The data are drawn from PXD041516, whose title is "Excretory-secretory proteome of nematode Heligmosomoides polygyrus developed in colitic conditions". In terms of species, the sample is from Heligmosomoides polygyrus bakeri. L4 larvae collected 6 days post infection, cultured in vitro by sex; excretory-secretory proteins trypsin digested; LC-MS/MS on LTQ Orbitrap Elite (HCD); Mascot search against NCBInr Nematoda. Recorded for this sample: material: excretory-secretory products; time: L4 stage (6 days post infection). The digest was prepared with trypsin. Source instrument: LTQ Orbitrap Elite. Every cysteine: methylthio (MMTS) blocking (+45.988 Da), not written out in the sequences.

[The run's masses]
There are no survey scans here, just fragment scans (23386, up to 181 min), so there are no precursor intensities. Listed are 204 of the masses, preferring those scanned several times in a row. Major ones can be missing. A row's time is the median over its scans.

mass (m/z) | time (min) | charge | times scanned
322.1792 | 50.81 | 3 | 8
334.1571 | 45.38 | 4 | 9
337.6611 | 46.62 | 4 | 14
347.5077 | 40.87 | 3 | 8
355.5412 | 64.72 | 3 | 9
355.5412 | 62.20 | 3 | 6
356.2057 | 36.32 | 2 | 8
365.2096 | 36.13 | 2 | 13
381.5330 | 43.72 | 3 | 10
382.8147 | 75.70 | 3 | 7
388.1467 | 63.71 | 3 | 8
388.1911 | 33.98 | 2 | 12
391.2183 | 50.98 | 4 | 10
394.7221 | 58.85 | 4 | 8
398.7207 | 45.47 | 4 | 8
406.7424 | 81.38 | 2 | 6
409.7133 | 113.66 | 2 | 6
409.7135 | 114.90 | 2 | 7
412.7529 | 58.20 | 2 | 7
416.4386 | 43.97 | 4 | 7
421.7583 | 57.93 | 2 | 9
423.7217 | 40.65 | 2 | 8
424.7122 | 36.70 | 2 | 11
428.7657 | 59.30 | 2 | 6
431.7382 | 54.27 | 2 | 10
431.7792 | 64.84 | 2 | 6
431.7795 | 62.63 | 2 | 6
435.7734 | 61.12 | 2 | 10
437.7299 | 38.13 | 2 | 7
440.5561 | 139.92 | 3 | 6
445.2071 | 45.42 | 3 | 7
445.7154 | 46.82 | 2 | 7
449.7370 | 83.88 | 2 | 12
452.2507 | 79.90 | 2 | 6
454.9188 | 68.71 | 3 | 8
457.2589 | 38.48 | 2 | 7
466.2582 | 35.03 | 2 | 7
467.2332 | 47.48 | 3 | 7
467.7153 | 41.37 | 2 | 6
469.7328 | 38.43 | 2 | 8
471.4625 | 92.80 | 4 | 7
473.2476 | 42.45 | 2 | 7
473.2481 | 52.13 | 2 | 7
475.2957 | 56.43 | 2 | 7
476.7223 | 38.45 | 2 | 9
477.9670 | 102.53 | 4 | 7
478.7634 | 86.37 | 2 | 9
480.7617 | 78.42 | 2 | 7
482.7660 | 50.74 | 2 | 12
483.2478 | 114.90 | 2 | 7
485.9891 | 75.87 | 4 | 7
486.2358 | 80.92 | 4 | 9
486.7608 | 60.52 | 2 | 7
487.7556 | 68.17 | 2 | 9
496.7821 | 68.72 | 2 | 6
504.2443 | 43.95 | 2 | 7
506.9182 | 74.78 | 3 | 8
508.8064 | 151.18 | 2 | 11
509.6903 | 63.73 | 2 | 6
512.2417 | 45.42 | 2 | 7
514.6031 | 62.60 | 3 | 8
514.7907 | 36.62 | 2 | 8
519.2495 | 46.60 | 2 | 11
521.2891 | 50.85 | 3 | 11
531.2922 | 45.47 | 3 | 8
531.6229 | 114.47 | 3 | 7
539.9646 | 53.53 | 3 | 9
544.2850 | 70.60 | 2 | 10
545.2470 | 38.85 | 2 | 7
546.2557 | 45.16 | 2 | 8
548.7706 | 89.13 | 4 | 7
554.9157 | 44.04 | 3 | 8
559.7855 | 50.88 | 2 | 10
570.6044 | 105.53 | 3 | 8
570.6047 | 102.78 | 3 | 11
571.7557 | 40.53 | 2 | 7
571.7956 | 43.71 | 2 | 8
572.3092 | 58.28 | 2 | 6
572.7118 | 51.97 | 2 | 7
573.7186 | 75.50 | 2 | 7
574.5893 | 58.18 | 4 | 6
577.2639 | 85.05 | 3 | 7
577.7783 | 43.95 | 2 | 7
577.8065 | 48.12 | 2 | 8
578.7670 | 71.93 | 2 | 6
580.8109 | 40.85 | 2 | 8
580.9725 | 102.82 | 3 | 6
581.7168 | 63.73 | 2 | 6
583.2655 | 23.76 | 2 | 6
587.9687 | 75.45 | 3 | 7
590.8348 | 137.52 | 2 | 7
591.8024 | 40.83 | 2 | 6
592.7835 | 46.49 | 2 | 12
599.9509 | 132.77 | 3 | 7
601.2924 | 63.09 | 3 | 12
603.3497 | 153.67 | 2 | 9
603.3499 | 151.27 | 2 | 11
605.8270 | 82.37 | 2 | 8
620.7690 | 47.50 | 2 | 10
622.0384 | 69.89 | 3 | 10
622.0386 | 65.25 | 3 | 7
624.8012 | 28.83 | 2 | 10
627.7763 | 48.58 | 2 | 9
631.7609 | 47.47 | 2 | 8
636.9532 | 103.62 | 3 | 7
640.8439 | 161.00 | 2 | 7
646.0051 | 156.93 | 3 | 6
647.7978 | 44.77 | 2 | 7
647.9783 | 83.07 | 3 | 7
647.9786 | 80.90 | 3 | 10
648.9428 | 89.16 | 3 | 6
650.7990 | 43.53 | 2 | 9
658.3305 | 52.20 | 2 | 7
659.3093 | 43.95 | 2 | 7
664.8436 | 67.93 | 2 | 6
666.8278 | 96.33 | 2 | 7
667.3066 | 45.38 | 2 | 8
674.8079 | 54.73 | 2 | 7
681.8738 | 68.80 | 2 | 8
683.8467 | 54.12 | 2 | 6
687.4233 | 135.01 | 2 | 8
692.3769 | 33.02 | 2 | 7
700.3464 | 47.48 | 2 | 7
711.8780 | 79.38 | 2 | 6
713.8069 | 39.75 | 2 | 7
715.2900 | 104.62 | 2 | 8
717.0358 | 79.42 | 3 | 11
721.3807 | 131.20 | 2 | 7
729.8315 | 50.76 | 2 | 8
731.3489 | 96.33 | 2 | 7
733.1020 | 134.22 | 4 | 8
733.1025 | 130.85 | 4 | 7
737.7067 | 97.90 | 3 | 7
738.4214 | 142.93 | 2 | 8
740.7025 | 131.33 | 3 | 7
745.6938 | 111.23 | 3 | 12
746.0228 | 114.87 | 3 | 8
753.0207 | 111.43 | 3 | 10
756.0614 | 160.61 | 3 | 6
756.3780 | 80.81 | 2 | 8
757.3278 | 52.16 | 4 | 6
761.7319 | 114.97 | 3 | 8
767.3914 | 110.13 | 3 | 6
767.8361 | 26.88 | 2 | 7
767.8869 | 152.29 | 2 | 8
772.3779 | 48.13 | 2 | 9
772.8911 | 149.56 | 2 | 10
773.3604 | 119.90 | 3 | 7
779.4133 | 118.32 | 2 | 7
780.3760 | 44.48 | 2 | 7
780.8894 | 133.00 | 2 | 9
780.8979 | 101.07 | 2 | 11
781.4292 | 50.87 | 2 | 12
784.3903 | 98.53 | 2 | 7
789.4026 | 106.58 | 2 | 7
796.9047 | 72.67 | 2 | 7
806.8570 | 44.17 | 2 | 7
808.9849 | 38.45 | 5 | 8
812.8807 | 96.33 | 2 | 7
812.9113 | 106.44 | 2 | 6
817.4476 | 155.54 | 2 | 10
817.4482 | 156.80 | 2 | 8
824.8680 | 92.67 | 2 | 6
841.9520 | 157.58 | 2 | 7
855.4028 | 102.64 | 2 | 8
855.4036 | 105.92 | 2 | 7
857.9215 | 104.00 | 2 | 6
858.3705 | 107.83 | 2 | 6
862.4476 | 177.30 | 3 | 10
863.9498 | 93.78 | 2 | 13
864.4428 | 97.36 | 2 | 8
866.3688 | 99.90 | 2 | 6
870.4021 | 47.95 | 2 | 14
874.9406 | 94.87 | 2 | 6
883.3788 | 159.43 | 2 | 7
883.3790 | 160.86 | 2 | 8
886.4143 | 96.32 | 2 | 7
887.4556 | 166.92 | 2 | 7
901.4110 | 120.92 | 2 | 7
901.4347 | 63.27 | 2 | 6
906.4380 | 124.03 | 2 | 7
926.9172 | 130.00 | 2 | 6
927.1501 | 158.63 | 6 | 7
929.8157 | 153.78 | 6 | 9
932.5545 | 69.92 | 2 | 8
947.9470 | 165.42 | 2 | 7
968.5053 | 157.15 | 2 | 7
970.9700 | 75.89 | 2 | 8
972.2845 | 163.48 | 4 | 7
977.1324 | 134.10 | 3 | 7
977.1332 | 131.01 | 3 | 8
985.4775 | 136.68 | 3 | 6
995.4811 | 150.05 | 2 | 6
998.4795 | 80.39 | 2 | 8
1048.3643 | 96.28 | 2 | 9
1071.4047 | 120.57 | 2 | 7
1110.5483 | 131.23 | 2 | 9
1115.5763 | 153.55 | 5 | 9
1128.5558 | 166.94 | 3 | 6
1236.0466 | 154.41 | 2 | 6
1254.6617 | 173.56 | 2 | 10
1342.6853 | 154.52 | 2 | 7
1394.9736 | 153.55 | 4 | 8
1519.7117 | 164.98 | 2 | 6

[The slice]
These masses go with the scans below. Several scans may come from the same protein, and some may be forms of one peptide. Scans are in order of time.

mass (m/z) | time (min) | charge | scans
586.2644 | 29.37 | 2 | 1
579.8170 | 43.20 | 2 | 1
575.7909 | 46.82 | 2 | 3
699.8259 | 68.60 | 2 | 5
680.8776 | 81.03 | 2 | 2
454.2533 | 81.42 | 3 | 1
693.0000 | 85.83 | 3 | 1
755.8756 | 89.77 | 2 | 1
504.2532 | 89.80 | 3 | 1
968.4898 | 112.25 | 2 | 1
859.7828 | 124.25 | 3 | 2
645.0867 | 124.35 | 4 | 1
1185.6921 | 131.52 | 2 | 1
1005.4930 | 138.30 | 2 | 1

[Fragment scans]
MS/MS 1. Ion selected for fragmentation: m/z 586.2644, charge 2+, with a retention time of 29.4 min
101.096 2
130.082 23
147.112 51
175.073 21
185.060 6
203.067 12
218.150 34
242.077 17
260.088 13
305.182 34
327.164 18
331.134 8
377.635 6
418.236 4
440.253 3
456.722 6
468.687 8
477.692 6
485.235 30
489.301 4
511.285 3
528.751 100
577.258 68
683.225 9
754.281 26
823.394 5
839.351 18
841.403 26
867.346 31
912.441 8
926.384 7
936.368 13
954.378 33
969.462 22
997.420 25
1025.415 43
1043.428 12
Possible peptides:
1. DSGASNEAISAK and a sodium ion in place of a proton (+21.982 Da), position not fixed by the fragments, 90%
Source protein: F-BAR domain-containing protein (HPBE_LOCUS9834, A0A3P7ZEG5)
Marked peaks: 147.112: y1+, 218.150: y2+, 305.182: y3+, 489.301: y5+, 841.403: y8+, 912.441: y9+, 456.722: y9++, 969.462: y10+, 485.235: y10++, 528.751: y11++, 203.067: b2+, 260.088: b3+, 683.225: b7+, 867.346: b9+, 954.378: b10+, 1025.415: b11+, 823.394: y8-H2O+, 242.077: b3-H2O+, 936.368: b10-H2O+, 175.073: a2+, 839.351: a9+, 926.384: a10+, 997.420: a11+, 577.258: parent-H2O++

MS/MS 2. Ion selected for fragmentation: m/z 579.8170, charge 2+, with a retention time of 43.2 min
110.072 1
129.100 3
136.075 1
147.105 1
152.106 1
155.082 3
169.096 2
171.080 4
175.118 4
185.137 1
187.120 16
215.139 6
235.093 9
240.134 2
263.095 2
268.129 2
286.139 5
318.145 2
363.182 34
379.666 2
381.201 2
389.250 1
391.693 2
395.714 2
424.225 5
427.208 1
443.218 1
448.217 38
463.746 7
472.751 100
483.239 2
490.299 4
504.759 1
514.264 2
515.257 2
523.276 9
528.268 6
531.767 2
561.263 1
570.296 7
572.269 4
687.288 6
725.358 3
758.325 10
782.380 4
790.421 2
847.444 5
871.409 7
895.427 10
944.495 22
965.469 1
Possible peptides:
1. LTPGYHTTLR, 99%
Source protein: Sushi domain-containing protein (HPBE_LOCUS1025, A0A183F4D2)
Marked peaks: 175.118: y1+, 389.250: y3+, 490.299: y4+, 790.421: y6+, 395.714: y6++, 847.444: y7+, 424.225: y7++, 944.495: y8+, 472.751: y8++, 523.276: y9++, 215.139: b2+, 463.746: y8-H2O++, 514.264: b5-H2O+, 155.082: PG internal, 318.145: PGY internal, 110.072: H immonium, 136.075: Y immonium

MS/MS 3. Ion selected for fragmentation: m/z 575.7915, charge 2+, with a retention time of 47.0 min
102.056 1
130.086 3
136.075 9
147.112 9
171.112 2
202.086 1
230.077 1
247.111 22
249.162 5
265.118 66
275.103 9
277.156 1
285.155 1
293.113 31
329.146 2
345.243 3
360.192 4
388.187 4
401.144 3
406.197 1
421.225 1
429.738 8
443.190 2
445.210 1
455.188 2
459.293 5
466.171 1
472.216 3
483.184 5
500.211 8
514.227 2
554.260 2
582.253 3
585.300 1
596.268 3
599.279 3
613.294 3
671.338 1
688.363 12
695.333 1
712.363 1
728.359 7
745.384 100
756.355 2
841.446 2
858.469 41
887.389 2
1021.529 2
Possible peptides:
1. EYIGNDNVVK, 99%
Source protein: F-BAR domain-containing protein (HPBE_LOCUS9834, A0A3P7ZEG5)
Marked peaks: 147.112: y1+, 459.293: y4+, 688.363: y6+, 745.384: y7+, 858.469: y8+, 429.738: y8++, 1021.529: y9+, 293.113: b2+, 406.197: b3+, 130.086: y1-NH3+, 671.338: y6-NH3+, 728.359: y7-NH3+, 841.446: y8-NH3+, 421.225: y8-NH3++, 275.103: b2-H2O+, 388.187: b3-H2O+, 445.210: b4-H2O+, 887.389: b8-H2O+, 102.056: a1+, 265.118: a2+, 171.112: IG internal, 230.077: ND internal, 249.162: YI-CO internal, 277.156: YI internal, 285.155: IGN internal, 329.146: DNV internal, 401.144: GNDN internal, 443.190: NDNV internal, 136.075: Y immonium

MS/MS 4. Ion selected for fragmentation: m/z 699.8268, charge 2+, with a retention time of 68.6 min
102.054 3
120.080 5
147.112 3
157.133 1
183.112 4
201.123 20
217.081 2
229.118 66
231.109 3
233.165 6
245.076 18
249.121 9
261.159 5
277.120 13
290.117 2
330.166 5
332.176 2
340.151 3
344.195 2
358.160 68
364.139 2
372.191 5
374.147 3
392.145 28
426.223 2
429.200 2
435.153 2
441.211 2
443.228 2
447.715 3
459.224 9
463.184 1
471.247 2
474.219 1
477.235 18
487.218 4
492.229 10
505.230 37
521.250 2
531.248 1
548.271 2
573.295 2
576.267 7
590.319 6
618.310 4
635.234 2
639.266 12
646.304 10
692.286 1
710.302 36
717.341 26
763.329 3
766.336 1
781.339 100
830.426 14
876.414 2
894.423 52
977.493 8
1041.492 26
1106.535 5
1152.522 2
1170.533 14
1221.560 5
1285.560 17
Possible peptides:
1. IDEFIAAM[Oxidation]TDEK, 99%
Source protein: F-BAR domain-containing protein (HPBE_LOCUS9834, A0A3P7ZEG5)
Marked peaks: 147.112: y1+, 492.229: y4+, 639.266: y5+, 710.302: y6+, 781.339: y7+, 894.423: y8+, 447.715: y8++, 1041.492: y9+, 521.250: y9++, 1170.533: y10+, 1285.560: y11+, 229.118: b2+, 358.160: b3+, 505.230: b4+, 618.310: b5+, 474.219: y4-H2O+, 646.304: y6-CH4SO+, 692.286: y6-H2O+, 717.341: y7-CH4SO+, 763.329: y7-H2O+, 830.426: y8-CH4SO+, 876.414: y8-H2O+, 977.493: y9-CH4SO+, 1106.535: y10-CH4SO+, 1152.522: y10-H2O+, 1221.560: y11-CH4SO+, 340.151: b3-H2O+, 487.218: b4-H2O+, 201.123: a2+, 330.166: a3+, 477.235: a4+, 590.319: a5+, 217.081: TD internal, 233.165: FI-CO internal, 245.076: DE internal, 249.121: EF-CO internal, 261.159: FI internal, 277.120: EF internal, 290.117: AAM[Oxidation] internal, 392.145: DEF internal, 435.153: AM[Oxidation]TD internal, 102.054: E immonium, 120.080: F immonium

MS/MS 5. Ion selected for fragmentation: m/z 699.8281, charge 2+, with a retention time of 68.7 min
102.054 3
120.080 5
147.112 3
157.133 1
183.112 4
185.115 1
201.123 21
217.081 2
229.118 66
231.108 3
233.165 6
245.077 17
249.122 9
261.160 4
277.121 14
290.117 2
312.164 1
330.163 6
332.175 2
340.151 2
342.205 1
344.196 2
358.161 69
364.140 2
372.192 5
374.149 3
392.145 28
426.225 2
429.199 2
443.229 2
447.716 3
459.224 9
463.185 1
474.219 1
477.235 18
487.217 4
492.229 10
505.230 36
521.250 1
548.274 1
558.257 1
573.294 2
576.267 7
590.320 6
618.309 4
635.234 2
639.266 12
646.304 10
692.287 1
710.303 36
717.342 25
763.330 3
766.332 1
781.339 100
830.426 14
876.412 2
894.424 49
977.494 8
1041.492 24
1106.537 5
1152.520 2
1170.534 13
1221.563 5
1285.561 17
The same precursor as scan 4 and at about the same time. Shared peaks include that scan's y6+, y7+, y8+, y8++, y9+, y9++, y10+ and y11+.
Possible peptides:
1. IDEFIAAM[Oxidation]TDEK, 99%
Source protein: F-BAR domain-containing protein (HPBE_LOCUS9834, A0A3P7ZEG5)
Marked peaks: 147.112: y1+, 492.229: y4+, 639.266: y5+, 710.303: y6+, 781.339: y7+, 894.424: y8+, 447.716: y8++, 1041.492: y9+, 521.250: y9++, 1170.534: y10+, 1285.561: y11+, 229.118: b2+, 358.161: b3+, 505.230: b4+, 618.309: b5+, 474.219: y4-H2O+, 646.304: y6-CH4SO+, 692.287: y6-H2O+, 717.342: y7-CH4SO+, 763.330: y7-H2O+, 830.426: y8-CH4SO+, 876.412: y8-H2O+, 977.494: y9-CH4SO+, 1106.537: y10-CH4SO+, 1152.520: y10-H2O+, 1221.563: y11-CH4SO+, 340.151: b3-H2O+, 487.217: b4-H2O+, 201.123: a2+, 330.163: a3+, 477.235: a4+, 590.320: a5+, 217.081: TD internal, 233.165: FI-CO internal, 245.077: DE internal, 249.122: EF-CO internal, 261.160: FI internal, 277.121: EF internal, 290.117: AAM[Oxidation] internal, 392.145: DEF internal, 102.054: E immonium, 120.080: F immonium

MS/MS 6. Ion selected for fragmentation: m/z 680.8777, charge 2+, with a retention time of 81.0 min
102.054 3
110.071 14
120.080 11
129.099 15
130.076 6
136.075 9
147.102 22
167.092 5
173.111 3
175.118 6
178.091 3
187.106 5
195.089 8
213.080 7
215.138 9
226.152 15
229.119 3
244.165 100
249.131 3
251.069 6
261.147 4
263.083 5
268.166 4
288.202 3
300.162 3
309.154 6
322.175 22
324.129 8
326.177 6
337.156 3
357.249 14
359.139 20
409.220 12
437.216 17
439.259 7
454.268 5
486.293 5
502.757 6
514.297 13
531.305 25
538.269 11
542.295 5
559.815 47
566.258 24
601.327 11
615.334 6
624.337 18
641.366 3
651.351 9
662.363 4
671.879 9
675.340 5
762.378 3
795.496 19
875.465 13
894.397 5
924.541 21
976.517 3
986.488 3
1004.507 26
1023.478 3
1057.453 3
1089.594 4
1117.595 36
Possible peptides:
1. LEGHELPVELPK, 99%
Source protein: EH domain-containing protein 1-like (HPBE_LOCUS21606, A0A3P8CZD7)
Marked peaks: 244.165: y2+, 357.249: y3+, 486.293: y4+, 795.496: y7+, 924.541: y8+, 531.305: y9++, 559.815: y10++, 624.337: y11++, 437.216: b4+, 566.258: b5+, 875.465: b8+, 1004.507: b9+, 502.757: b9++, 1117.595: b10+, 615.334: y11-H2O++, 986.488: b9-H2O+, 215.138: a2+, 409.220: a4+, 976.517: a9+, 1089.594: a10+, 671.879: parent-H2O++, 167.092: GH-CO internal, 195.089: GH internal, 229.119: VE internal, 324.129: EGH internal, 439.259: ELPV internal, 102.054: E immonium, 110.071: H immonium

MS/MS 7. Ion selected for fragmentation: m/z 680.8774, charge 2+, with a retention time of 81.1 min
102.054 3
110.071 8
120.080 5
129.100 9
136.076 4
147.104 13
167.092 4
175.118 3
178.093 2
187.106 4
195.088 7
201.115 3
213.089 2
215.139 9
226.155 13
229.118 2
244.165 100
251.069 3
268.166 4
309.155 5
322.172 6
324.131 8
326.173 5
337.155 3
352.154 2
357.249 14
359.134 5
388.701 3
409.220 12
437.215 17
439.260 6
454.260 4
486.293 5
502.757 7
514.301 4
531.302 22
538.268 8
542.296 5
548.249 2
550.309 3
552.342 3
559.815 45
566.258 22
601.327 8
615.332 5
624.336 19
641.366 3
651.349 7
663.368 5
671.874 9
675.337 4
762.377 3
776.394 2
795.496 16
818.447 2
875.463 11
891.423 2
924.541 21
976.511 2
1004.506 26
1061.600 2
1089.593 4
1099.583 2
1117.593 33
Same precursor as scan 6 and at about the same time. Shared peaks include that scan's y2+, y3+, y4+, y7+, y8+, y9++, y10++ and y11++.
Possible peptides:
1. LEGHELPVELPK, 99%
Source protein: EH domain-containing protein 1-like (HPBE_LOCUS21606, A0A3P8CZD7)
Marked peaks: 244.165: y2+, 357.249: y3+, 486.293: y4+, 795.496: y7+, 924.541: y8+, 1061.600: y9+, 531.302: y9++, 559.815: y10++, 624.336: y11++, 437.215: b4+, 566.258: b5+, 776.394: b7+, 388.701: b7++, 875.463: b8+, 1004.506: b9+, 502.757: b9++, 1117.593: b10+, 226.155: y2-H2O+, 454.260: y8-NH3++, 615.332: y11-H2O++, 548.249: b5-H2O+, 1099.583: b10-H2O+, 215.139: a2+, 409.220: a4+, 976.511: a9+, 1089.593: a10+, 671.874: parent-H2O++, 167.092: GH-CO internal, 195.088: GH internal, 229.118: VE internal, 324.131: EGH internal, 326.173: PVE internal, 102.054: E immonium, 110.071: H immonium

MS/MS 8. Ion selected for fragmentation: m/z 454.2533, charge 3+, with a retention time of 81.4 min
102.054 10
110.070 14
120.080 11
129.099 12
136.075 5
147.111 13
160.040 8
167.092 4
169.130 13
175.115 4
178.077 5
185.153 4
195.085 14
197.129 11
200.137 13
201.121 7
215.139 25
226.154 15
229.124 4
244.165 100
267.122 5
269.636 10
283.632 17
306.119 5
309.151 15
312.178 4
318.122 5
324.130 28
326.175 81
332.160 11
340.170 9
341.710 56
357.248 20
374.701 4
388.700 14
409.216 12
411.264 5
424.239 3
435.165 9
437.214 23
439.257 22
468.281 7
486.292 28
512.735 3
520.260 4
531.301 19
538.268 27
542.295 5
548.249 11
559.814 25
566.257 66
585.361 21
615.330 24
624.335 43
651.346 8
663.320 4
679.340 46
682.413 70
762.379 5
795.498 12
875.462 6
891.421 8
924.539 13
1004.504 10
Same neutral mass as scan 7, at another charge and at about the same time. Shared peaks include scan 7's y2+, y3+, y4+, y7+, y8+, y9++, y10++ and y11++.
Possible peptides:
1. LEGHELPVELPK, 99%
Source protein: EH domain-containing protein 1-like (HPBE_LOCUS21606, A0A3P8CZD7)
Marked peaks: 147.111: y1+, 244.165: y2+, 357.248: y3+, 486.292: y4+, 585.361: y5+, 682.413: y6+, 341.710: y6++, 795.498: y7+, 924.539: y8+, 531.301: y9++, 559.814: y10++, 624.335: y11++, 437.214: b4+, 566.257: b5+, 283.632: b5++, 679.340: b6+, 340.170: b6++, 388.700: b7++, 875.462: b8+, 1004.504: b9+, 226.154: y2-H2O+, 468.281: y4-H2O+, 615.330: y11-H2O++, 548.249: b5-H2O+, 215.139: a2+, 409.216: a4+, 651.346: a6+, 197.129: PV internal, 306.119: EGH-H2O internal, 324.130: EGH internal, 439.257: ELPV internal, 102.054: E immonium, 110.070: H immonium

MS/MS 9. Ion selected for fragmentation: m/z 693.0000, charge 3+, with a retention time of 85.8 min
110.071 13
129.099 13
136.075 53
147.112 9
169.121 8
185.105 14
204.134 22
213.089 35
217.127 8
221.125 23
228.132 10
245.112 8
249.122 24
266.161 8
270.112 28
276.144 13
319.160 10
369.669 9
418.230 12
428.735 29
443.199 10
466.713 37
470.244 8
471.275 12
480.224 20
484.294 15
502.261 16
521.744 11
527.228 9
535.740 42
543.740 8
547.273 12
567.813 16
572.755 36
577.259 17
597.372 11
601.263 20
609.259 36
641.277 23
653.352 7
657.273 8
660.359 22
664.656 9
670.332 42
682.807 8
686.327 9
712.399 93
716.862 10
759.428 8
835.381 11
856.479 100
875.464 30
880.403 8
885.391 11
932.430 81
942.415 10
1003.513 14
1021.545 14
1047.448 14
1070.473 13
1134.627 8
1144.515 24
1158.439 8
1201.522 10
Possible peptides: unknown

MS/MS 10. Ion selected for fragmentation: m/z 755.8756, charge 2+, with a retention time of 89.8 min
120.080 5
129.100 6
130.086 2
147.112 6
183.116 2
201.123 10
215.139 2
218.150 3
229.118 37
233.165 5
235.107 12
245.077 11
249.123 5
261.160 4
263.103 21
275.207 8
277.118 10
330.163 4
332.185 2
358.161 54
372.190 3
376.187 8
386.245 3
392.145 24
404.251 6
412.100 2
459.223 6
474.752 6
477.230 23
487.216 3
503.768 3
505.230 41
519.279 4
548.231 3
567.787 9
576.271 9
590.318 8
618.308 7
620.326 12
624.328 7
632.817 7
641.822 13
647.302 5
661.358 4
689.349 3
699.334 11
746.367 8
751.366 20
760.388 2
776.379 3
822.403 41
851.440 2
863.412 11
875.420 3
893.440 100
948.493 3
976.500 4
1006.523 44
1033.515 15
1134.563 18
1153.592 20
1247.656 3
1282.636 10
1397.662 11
Relative to scan 5, the neutral mass is about 112.10 Da heavier. Shared peaks include that scan's b2+, b3+, b4+, b5+ and y1+. Shifted by that mass, divided by the ion's charge: scan 5's y5+ to 751.366 (y6+ here), y6+ to 822.403 (y7+ here), y7+ to 893.440 (y8+ here), y8+ to 1006.523 (y9+ here), y8++ to 503.768 (y9++ here).
Possible peptides:
1. IDEFIAAMTDEKK, 99%
Source protein: F-BAR domain-containing protein (HPBE_LOCUS9834, A0A3P7ZEG5)
Marked peaks: 147.112: y1+, 275.207: y2+, 404.251: y3+, 519.279: y4+, 620.326: y5+, 751.366: y6+, 376.187: y6++, 822.403: y7+, 893.440: y8+, 1006.523: y9+, 503.768: y9++, 1153.592: y10+, 1282.636: y11+, 641.822: y11++, 1397.662: y12+, 699.334: y12++, 229.118: b2+, 358.161: b3+, 505.230: b4+, 618.308: b5+, 689.349: b6+, 760.388: b7+, 130.086: y1-NH3+, 632.817: y11-H2O++, 487.216: b4-H2O+, 201.123: a2+, 330.163: a3+, 590.318: a5+, 661.358: a6+, 233.165: FI-CO internal, 245.077: DE internal, 249.123: EF-CO internal, 261.160: FI internal, 277.118: EF internal, 392.145: DEF internal, 120.080: F immonium

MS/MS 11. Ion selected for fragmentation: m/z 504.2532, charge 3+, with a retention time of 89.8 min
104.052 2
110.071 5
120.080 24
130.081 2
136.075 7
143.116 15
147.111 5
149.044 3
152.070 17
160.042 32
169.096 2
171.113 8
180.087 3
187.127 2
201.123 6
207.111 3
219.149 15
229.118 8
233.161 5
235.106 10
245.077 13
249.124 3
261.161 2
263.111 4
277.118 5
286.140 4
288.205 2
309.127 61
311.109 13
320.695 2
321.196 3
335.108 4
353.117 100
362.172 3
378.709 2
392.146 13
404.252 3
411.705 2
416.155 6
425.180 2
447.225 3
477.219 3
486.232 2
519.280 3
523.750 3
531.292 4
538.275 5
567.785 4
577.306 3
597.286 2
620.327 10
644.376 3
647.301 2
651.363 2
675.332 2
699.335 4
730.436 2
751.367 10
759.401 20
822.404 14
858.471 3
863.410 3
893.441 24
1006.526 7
The same neutral mass as scan 10, at another charge and at about the same time. The peaks in common include scan 10's y3+, y4+, y5+, y6+, y7+, y8+, y9+ and y12++.
Possible peptides:
1. IDEFIAAMTDEKK, 99%
Source protein: F-BAR domain-containing protein (HPBE_LOCUS9834, A0A3P7ZEG5)
Marked peaks: 147.111: y1+, 404.252: y3+, 519.280: y4+, 620.327: y5+, 751.367: y6+, 822.404: y7+, 411.705: y7++, 893.441: y8+, 447.225: y8++, 1006.526: y9+, 577.306: y10++, 699.335: y12++, 229.118: b2+, 201.123: a2+, 392.146: DEF internal, 104.052: M immonium, 120.080: F immonium

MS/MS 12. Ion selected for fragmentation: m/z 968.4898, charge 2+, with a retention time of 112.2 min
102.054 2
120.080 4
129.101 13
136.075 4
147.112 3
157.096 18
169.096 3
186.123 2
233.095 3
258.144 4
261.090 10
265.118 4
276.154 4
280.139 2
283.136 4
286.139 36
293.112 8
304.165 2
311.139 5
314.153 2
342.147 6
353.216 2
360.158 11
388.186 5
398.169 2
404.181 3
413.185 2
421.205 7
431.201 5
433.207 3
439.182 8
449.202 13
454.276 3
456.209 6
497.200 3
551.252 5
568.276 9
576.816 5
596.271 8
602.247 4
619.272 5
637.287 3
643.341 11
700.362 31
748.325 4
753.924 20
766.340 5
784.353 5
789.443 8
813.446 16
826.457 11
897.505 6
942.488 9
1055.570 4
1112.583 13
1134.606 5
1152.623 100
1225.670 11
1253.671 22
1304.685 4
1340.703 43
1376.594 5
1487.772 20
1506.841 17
Possible peptides:
1. GVEYFSTPLELGPNGVEK, 99%
Source protein: Malate dehydrogenase (A0A8L8KLF2)
Marked peaks: 147.112: y1+, 276.154: y2+, 643.341: y6+, 700.362: y7+, 813.446: y8+, 942.488: y9+, 1055.570: y10+, 1152.623: y11+, 576.816: y11++, 1253.671: y12+, 1340.703: y13+, 1487.772: y14+, 157.096: b2+, 286.139: b3+, 449.202: b4+, 596.271: b5+, 784.353: b7+, 1134.606: y11-H2O+, 766.340: b7-H2O+, 129.101: a2+, 258.144: a3+, 421.205: a4+, 568.276: a5+, 265.118: EY-CO internal, 293.112: EY internal, 311.139: YF internal, 398.169: YFS internal, 433.207: FSTP internal, 102.054: E immonium, 120.080: F immonium, 136.075: Y immonium

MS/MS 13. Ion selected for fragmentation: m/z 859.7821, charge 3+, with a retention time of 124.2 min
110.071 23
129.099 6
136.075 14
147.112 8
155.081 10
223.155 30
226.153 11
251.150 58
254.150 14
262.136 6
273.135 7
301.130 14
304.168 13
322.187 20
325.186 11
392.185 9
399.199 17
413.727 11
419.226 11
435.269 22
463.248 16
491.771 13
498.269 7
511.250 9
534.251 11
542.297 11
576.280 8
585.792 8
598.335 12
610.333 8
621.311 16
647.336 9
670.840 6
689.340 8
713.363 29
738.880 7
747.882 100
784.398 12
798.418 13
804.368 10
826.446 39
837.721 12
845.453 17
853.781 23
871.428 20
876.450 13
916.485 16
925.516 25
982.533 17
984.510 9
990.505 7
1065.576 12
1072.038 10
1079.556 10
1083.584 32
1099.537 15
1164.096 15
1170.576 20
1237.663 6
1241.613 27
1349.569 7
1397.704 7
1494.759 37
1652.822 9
Possible peptides:
1. HLALYDIVGTPGVAADLSHIDSNAK, 99%
Source protein: Malate dehydrogenase (A0A8L8KLF2)
Marked peaks: 147.112: y1+, 419.226: y4+, 534.251: y5+, 647.336: y6+, 784.398: y7+, 871.428: y8+, 984.510: y9+, 1099.537: y10+, 1170.576: y11+, 585.792: y11++, 1241.613: y12+, 621.311: y12++, 670.840: y13++, 1397.704: y14+, 1494.759: y15+, 747.882: y15++, 1652.822: y17+, 876.450: y18++, 990.505: y20++, 1072.038: y21++, 1164.096: y23++, 251.150: b2+, 322.187: b3+, 435.269: b4+, 598.335: b5+, 713.363: b6+, 826.446: b7+, 413.727: b7++, 925.516: b8+, 982.533: b9+, 491.771: b9++, 1083.584: b10+, 542.297: b10++, 1237.663: b12+, 738.880: y15-H2O++, 1065.576: b10-H2O+, 610.333: b12-H2O++, 223.155: a2+, 853.781: parent-H2O+++, 155.081: PG internal, 254.150: PGV internal, 325.186: PGVA internal, 392.185: LYD internal, 511.250: PGVAAD internal, 110.071: H immonium, 136.075: Y immonium

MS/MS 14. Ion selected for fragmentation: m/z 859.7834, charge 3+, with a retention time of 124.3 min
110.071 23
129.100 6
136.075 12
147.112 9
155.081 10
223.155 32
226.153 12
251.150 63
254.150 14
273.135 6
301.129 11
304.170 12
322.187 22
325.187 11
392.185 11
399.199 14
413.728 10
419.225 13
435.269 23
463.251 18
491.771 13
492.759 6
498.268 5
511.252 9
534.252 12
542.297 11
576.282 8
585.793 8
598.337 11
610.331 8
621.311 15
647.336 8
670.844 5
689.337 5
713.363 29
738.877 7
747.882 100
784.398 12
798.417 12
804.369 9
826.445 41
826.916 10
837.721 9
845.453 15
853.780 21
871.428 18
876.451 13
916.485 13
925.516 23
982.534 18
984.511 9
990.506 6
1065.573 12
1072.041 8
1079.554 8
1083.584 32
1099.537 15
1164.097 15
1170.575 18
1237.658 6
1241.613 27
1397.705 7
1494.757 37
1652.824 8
The same precursor as scan 13 and at about the same time. The peaks in common include that scan's y14+, y15+, y15++, y17+, y18++, y20++, y21++ and y23++.
Possible peptides:
1. HLALYDIVGTPGVAADLSHIDSNAK, 99%
Source protein: Malate dehydrogenase (A0A8L8KLF2)
Marked peaks: 147.112: y1+, 419.225: y4+, 534.252: y5+, 647.336: y6+, 784.398: y7+, 871.428: y8+, 984.511: y9+, 492.759: y9++, 1099.537: y10+, 1170.575: y11+, 585.793: y11++, 1241.613: y12+, 621.311: y12++, 670.844: y13++, 1397.705: y14+, 1494.757: y15+, 747.882: y15++, 1652.824: y17+, 826.916: y17++, 876.451: y18++, 990.506: y20++, 1072.041: y21++, 1164.097: y23++, 251.150: b2+, 322.187: b3+, 435.269: b4+, 598.337: b5+, 713.363: b6+, 826.445: b7+, 413.728: b7++, 925.516: b8+, 982.534: b9+, 491.771: b9++, 1083.584: b10+, 542.297: b10++, 1237.658: b12+, 738.877: y15-H2O++, 1065.573: b10-H2O+, 610.331: b12-H2O++, 223.155: a2+, 853.780: parent-H2O+++, 155.081: PG internal, 254.150: PGV internal, 325.187: PGVA internal, 511.252: PGVAAD internal, 110.071: H immonium, 136.075: Y immonium

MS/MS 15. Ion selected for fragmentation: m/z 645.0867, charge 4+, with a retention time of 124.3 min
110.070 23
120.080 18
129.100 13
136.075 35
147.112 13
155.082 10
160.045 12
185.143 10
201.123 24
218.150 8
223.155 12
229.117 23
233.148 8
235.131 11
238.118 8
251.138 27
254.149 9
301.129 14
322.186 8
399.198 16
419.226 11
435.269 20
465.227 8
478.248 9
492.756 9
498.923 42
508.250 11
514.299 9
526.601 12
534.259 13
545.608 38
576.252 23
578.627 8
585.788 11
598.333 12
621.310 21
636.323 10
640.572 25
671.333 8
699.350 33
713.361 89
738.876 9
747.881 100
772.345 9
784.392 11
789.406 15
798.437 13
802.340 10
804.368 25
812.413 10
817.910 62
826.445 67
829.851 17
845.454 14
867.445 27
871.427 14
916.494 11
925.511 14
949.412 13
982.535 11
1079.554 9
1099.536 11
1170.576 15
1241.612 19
The same neutral mass as scan 13, in a different charge state and at about the same time. The peaks in common include scan 13's y7+, y8+, y10+, y11+, y11++, y12+, y12++ and y15++.
Possible peptides:
1. HLALYDIVGTPGVAADLSHIDSNAK, 99%
Source protein: Malate dehydrogenase (A0A8L8KLF2)
Marked peaks: 147.112: y1+, 218.150: y2+, 419.226: y4+, 784.392: y7+, 871.427: y8+, 492.756: y9++, 1099.536: y10+, 1170.576: y11+, 585.788: y11++, 1241.612: y12+, 621.310: y12++, 699.350: y14++, 747.881: y15++, 498.923: y15+++, 322.186: b3+, 435.269: b4+, 598.333: b5+, 713.361: b6+, 826.445: b7+, 925.511: b8+, 982.535: b9+, 201.123: y2-NH3+, 738.876: y15-H2O++, 789.406: y16-H2O++, 817.910: y17-H2O++, 867.445: y18-H2O++, 223.155: a2+, 155.082: PG internal, 229.117: DI internal, 254.149: PGV internal, 110.070: H immonium, 136.075: Y immonium

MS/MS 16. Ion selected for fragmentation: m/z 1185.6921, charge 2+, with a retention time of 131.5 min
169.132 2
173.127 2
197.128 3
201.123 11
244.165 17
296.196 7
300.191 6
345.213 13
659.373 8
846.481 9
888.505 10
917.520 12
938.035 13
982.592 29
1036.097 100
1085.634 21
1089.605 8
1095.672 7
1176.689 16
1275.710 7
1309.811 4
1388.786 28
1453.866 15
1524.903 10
Possible peptides:
1. TVVPVVGGHAGSTIIPLLSQVTPK, 99%
Source protein: Malate dehydrogenase (A0A8L8KLF2)
Marked peaks: 244.165: y2+, 345.213: y3+, 659.373: y6+, 982.592: y9+, 1095.672: y10+, 1309.811: y12+, 1453.866: y14+, 1524.903: y15+, 888.505: y18++, 938.035: y19++, 1036.097: y21++, 1085.634: y22++, 201.123: b2+, 300.191: b3+, 846.481: b9+, 917.520: b10+, 1275.710: b14+, 1388.786: b15+, 173.127: a2+, 1176.689: parent-H2O++, 169.132: VP-CO internal, 197.128: VP internal, 296.196: VVP internal

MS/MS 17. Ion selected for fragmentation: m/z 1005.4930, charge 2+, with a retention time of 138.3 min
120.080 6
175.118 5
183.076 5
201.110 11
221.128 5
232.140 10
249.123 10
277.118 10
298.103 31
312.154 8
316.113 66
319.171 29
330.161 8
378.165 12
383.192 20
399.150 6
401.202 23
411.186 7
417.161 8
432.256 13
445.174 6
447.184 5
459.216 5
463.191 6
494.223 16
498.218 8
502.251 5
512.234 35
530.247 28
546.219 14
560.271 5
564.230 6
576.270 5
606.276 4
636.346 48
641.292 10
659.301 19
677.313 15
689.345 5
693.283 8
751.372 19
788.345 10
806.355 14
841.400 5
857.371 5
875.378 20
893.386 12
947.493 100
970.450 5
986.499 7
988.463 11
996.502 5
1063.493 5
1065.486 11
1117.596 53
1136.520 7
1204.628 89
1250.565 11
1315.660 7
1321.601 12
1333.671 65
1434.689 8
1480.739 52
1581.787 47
Possible peptides:
1. EADITFESLGPVDGFISGR, 99%
Source protein: EH domain-containing protein 1-like (HPBE_LOCUS21606, A0A3P8CZD7)
Marked peaks: 175.118: y1+, 232.140: y2+, 319.171: y3+, 432.256: y4+, 636.346: y6+, 751.372: y7+, 947.493: y9+, 1117.596: y11+, 1204.628: y12+, 1333.671: y13+, 1480.739: y14+, 1581.787: y15+, 316.113: b3+, 530.247: b5+, 677.313: b6+, 806.355: b7+, 893.386: b8+, 1063.493: b10+, 986.499: y10-H2O+, 1315.660: y13-H2O+, 183.076: b2-H2O+, 298.103: b3-H2O+, 411.186: b4-H2O+, 512.234: b5-H2O+, 659.301: b6-H2O+, 788.345: b7-H2O+, 875.378: b8-H2O+, 988.463: b9-H2O+, 502.251: a5+, 221.128: TF-CO internal, 249.123: TF internal, 277.118: FE internal, 312.154: PVD internal, 378.165: TFE internal, 401.202: ADIT internal, 120.080: F immonium

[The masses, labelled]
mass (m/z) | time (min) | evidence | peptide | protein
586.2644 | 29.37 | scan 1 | DSGASNEAISAK with a sodium ion in place of a proton (+21.982 Da) (unlocalised) | F-BAR domain-containing protein (A0A3P7ZEG5)
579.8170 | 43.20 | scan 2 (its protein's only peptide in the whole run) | LTPGYHTTLR | Sushi domain-containing protein (A0A183F4D2) (rests on one peptide)
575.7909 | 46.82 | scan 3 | EYIGNDNVVK | F-BAR domain-containing protein (A0A3P7ZEG5)
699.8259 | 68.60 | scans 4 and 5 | IDEFIAAM[Oxidation]TDEK | F-BAR domain-containing protein (A0A3P7ZEG5)
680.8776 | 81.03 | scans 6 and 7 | LEGHELPVELPK | EH domain-containing protein 1-like (A0A3P8CZD7)
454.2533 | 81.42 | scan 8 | LEGHELPVELPK | EH domain-containing protein 1-like (A0A3P8CZD7)
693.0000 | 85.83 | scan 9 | unknown | -
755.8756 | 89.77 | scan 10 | IDEFIAAMTDEKK | F-BAR domain-containing protein (A0A3P7ZEG5)
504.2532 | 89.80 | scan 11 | IDEFIAAMTDEKK | F-BAR domain-containing protein (A0A3P7ZEG5)
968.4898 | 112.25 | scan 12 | GVEYFSTPLELGPNGVEK | Malate dehydrogenase (A0A8L8KLF2)
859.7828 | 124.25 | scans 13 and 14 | HLALYDIVGTPGVAADLSHIDSNAK | Malate dehydrogenase (A0A8L8KLF2)
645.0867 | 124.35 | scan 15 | HLALYDIVGTPGVAADLSHIDSNAK | Malate dehydrogenase (A0A8L8KLF2)
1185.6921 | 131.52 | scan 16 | TVVPVVGGHAGSTIIPLLSQVTPK | Malate dehydrogenase (A0A8L8KLF2)
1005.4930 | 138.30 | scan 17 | EADITFESLGPVDGFISGR | EH domain-containing protein 1-like (A0A3P8CZD7)

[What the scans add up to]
- Scans 1, 3, 4, 5, 10 and 11: 4 peptides of F-BAR domain-containing protein (HPBE_LOCUS9834, A0A3P7ZEG5). These scans cover residues 1546-1555 and 1561-1585 of its 1629 residues.
- Scans 6, 7, 8 and 17: 2 peptides of EH domain-containing protein 1-like (HPBE_LOCUS21606, A0A3P8CZD7). These scans cover residues 460-478 and 525-536 of its 556 residues.
- Scans 12, 13, 14, 15 and 16: 3 peptides of Malate dehydrogenase (A0A8L8KLF2). These scans cover residues 23-47, 163-186 and 255-272 of its 308 residues.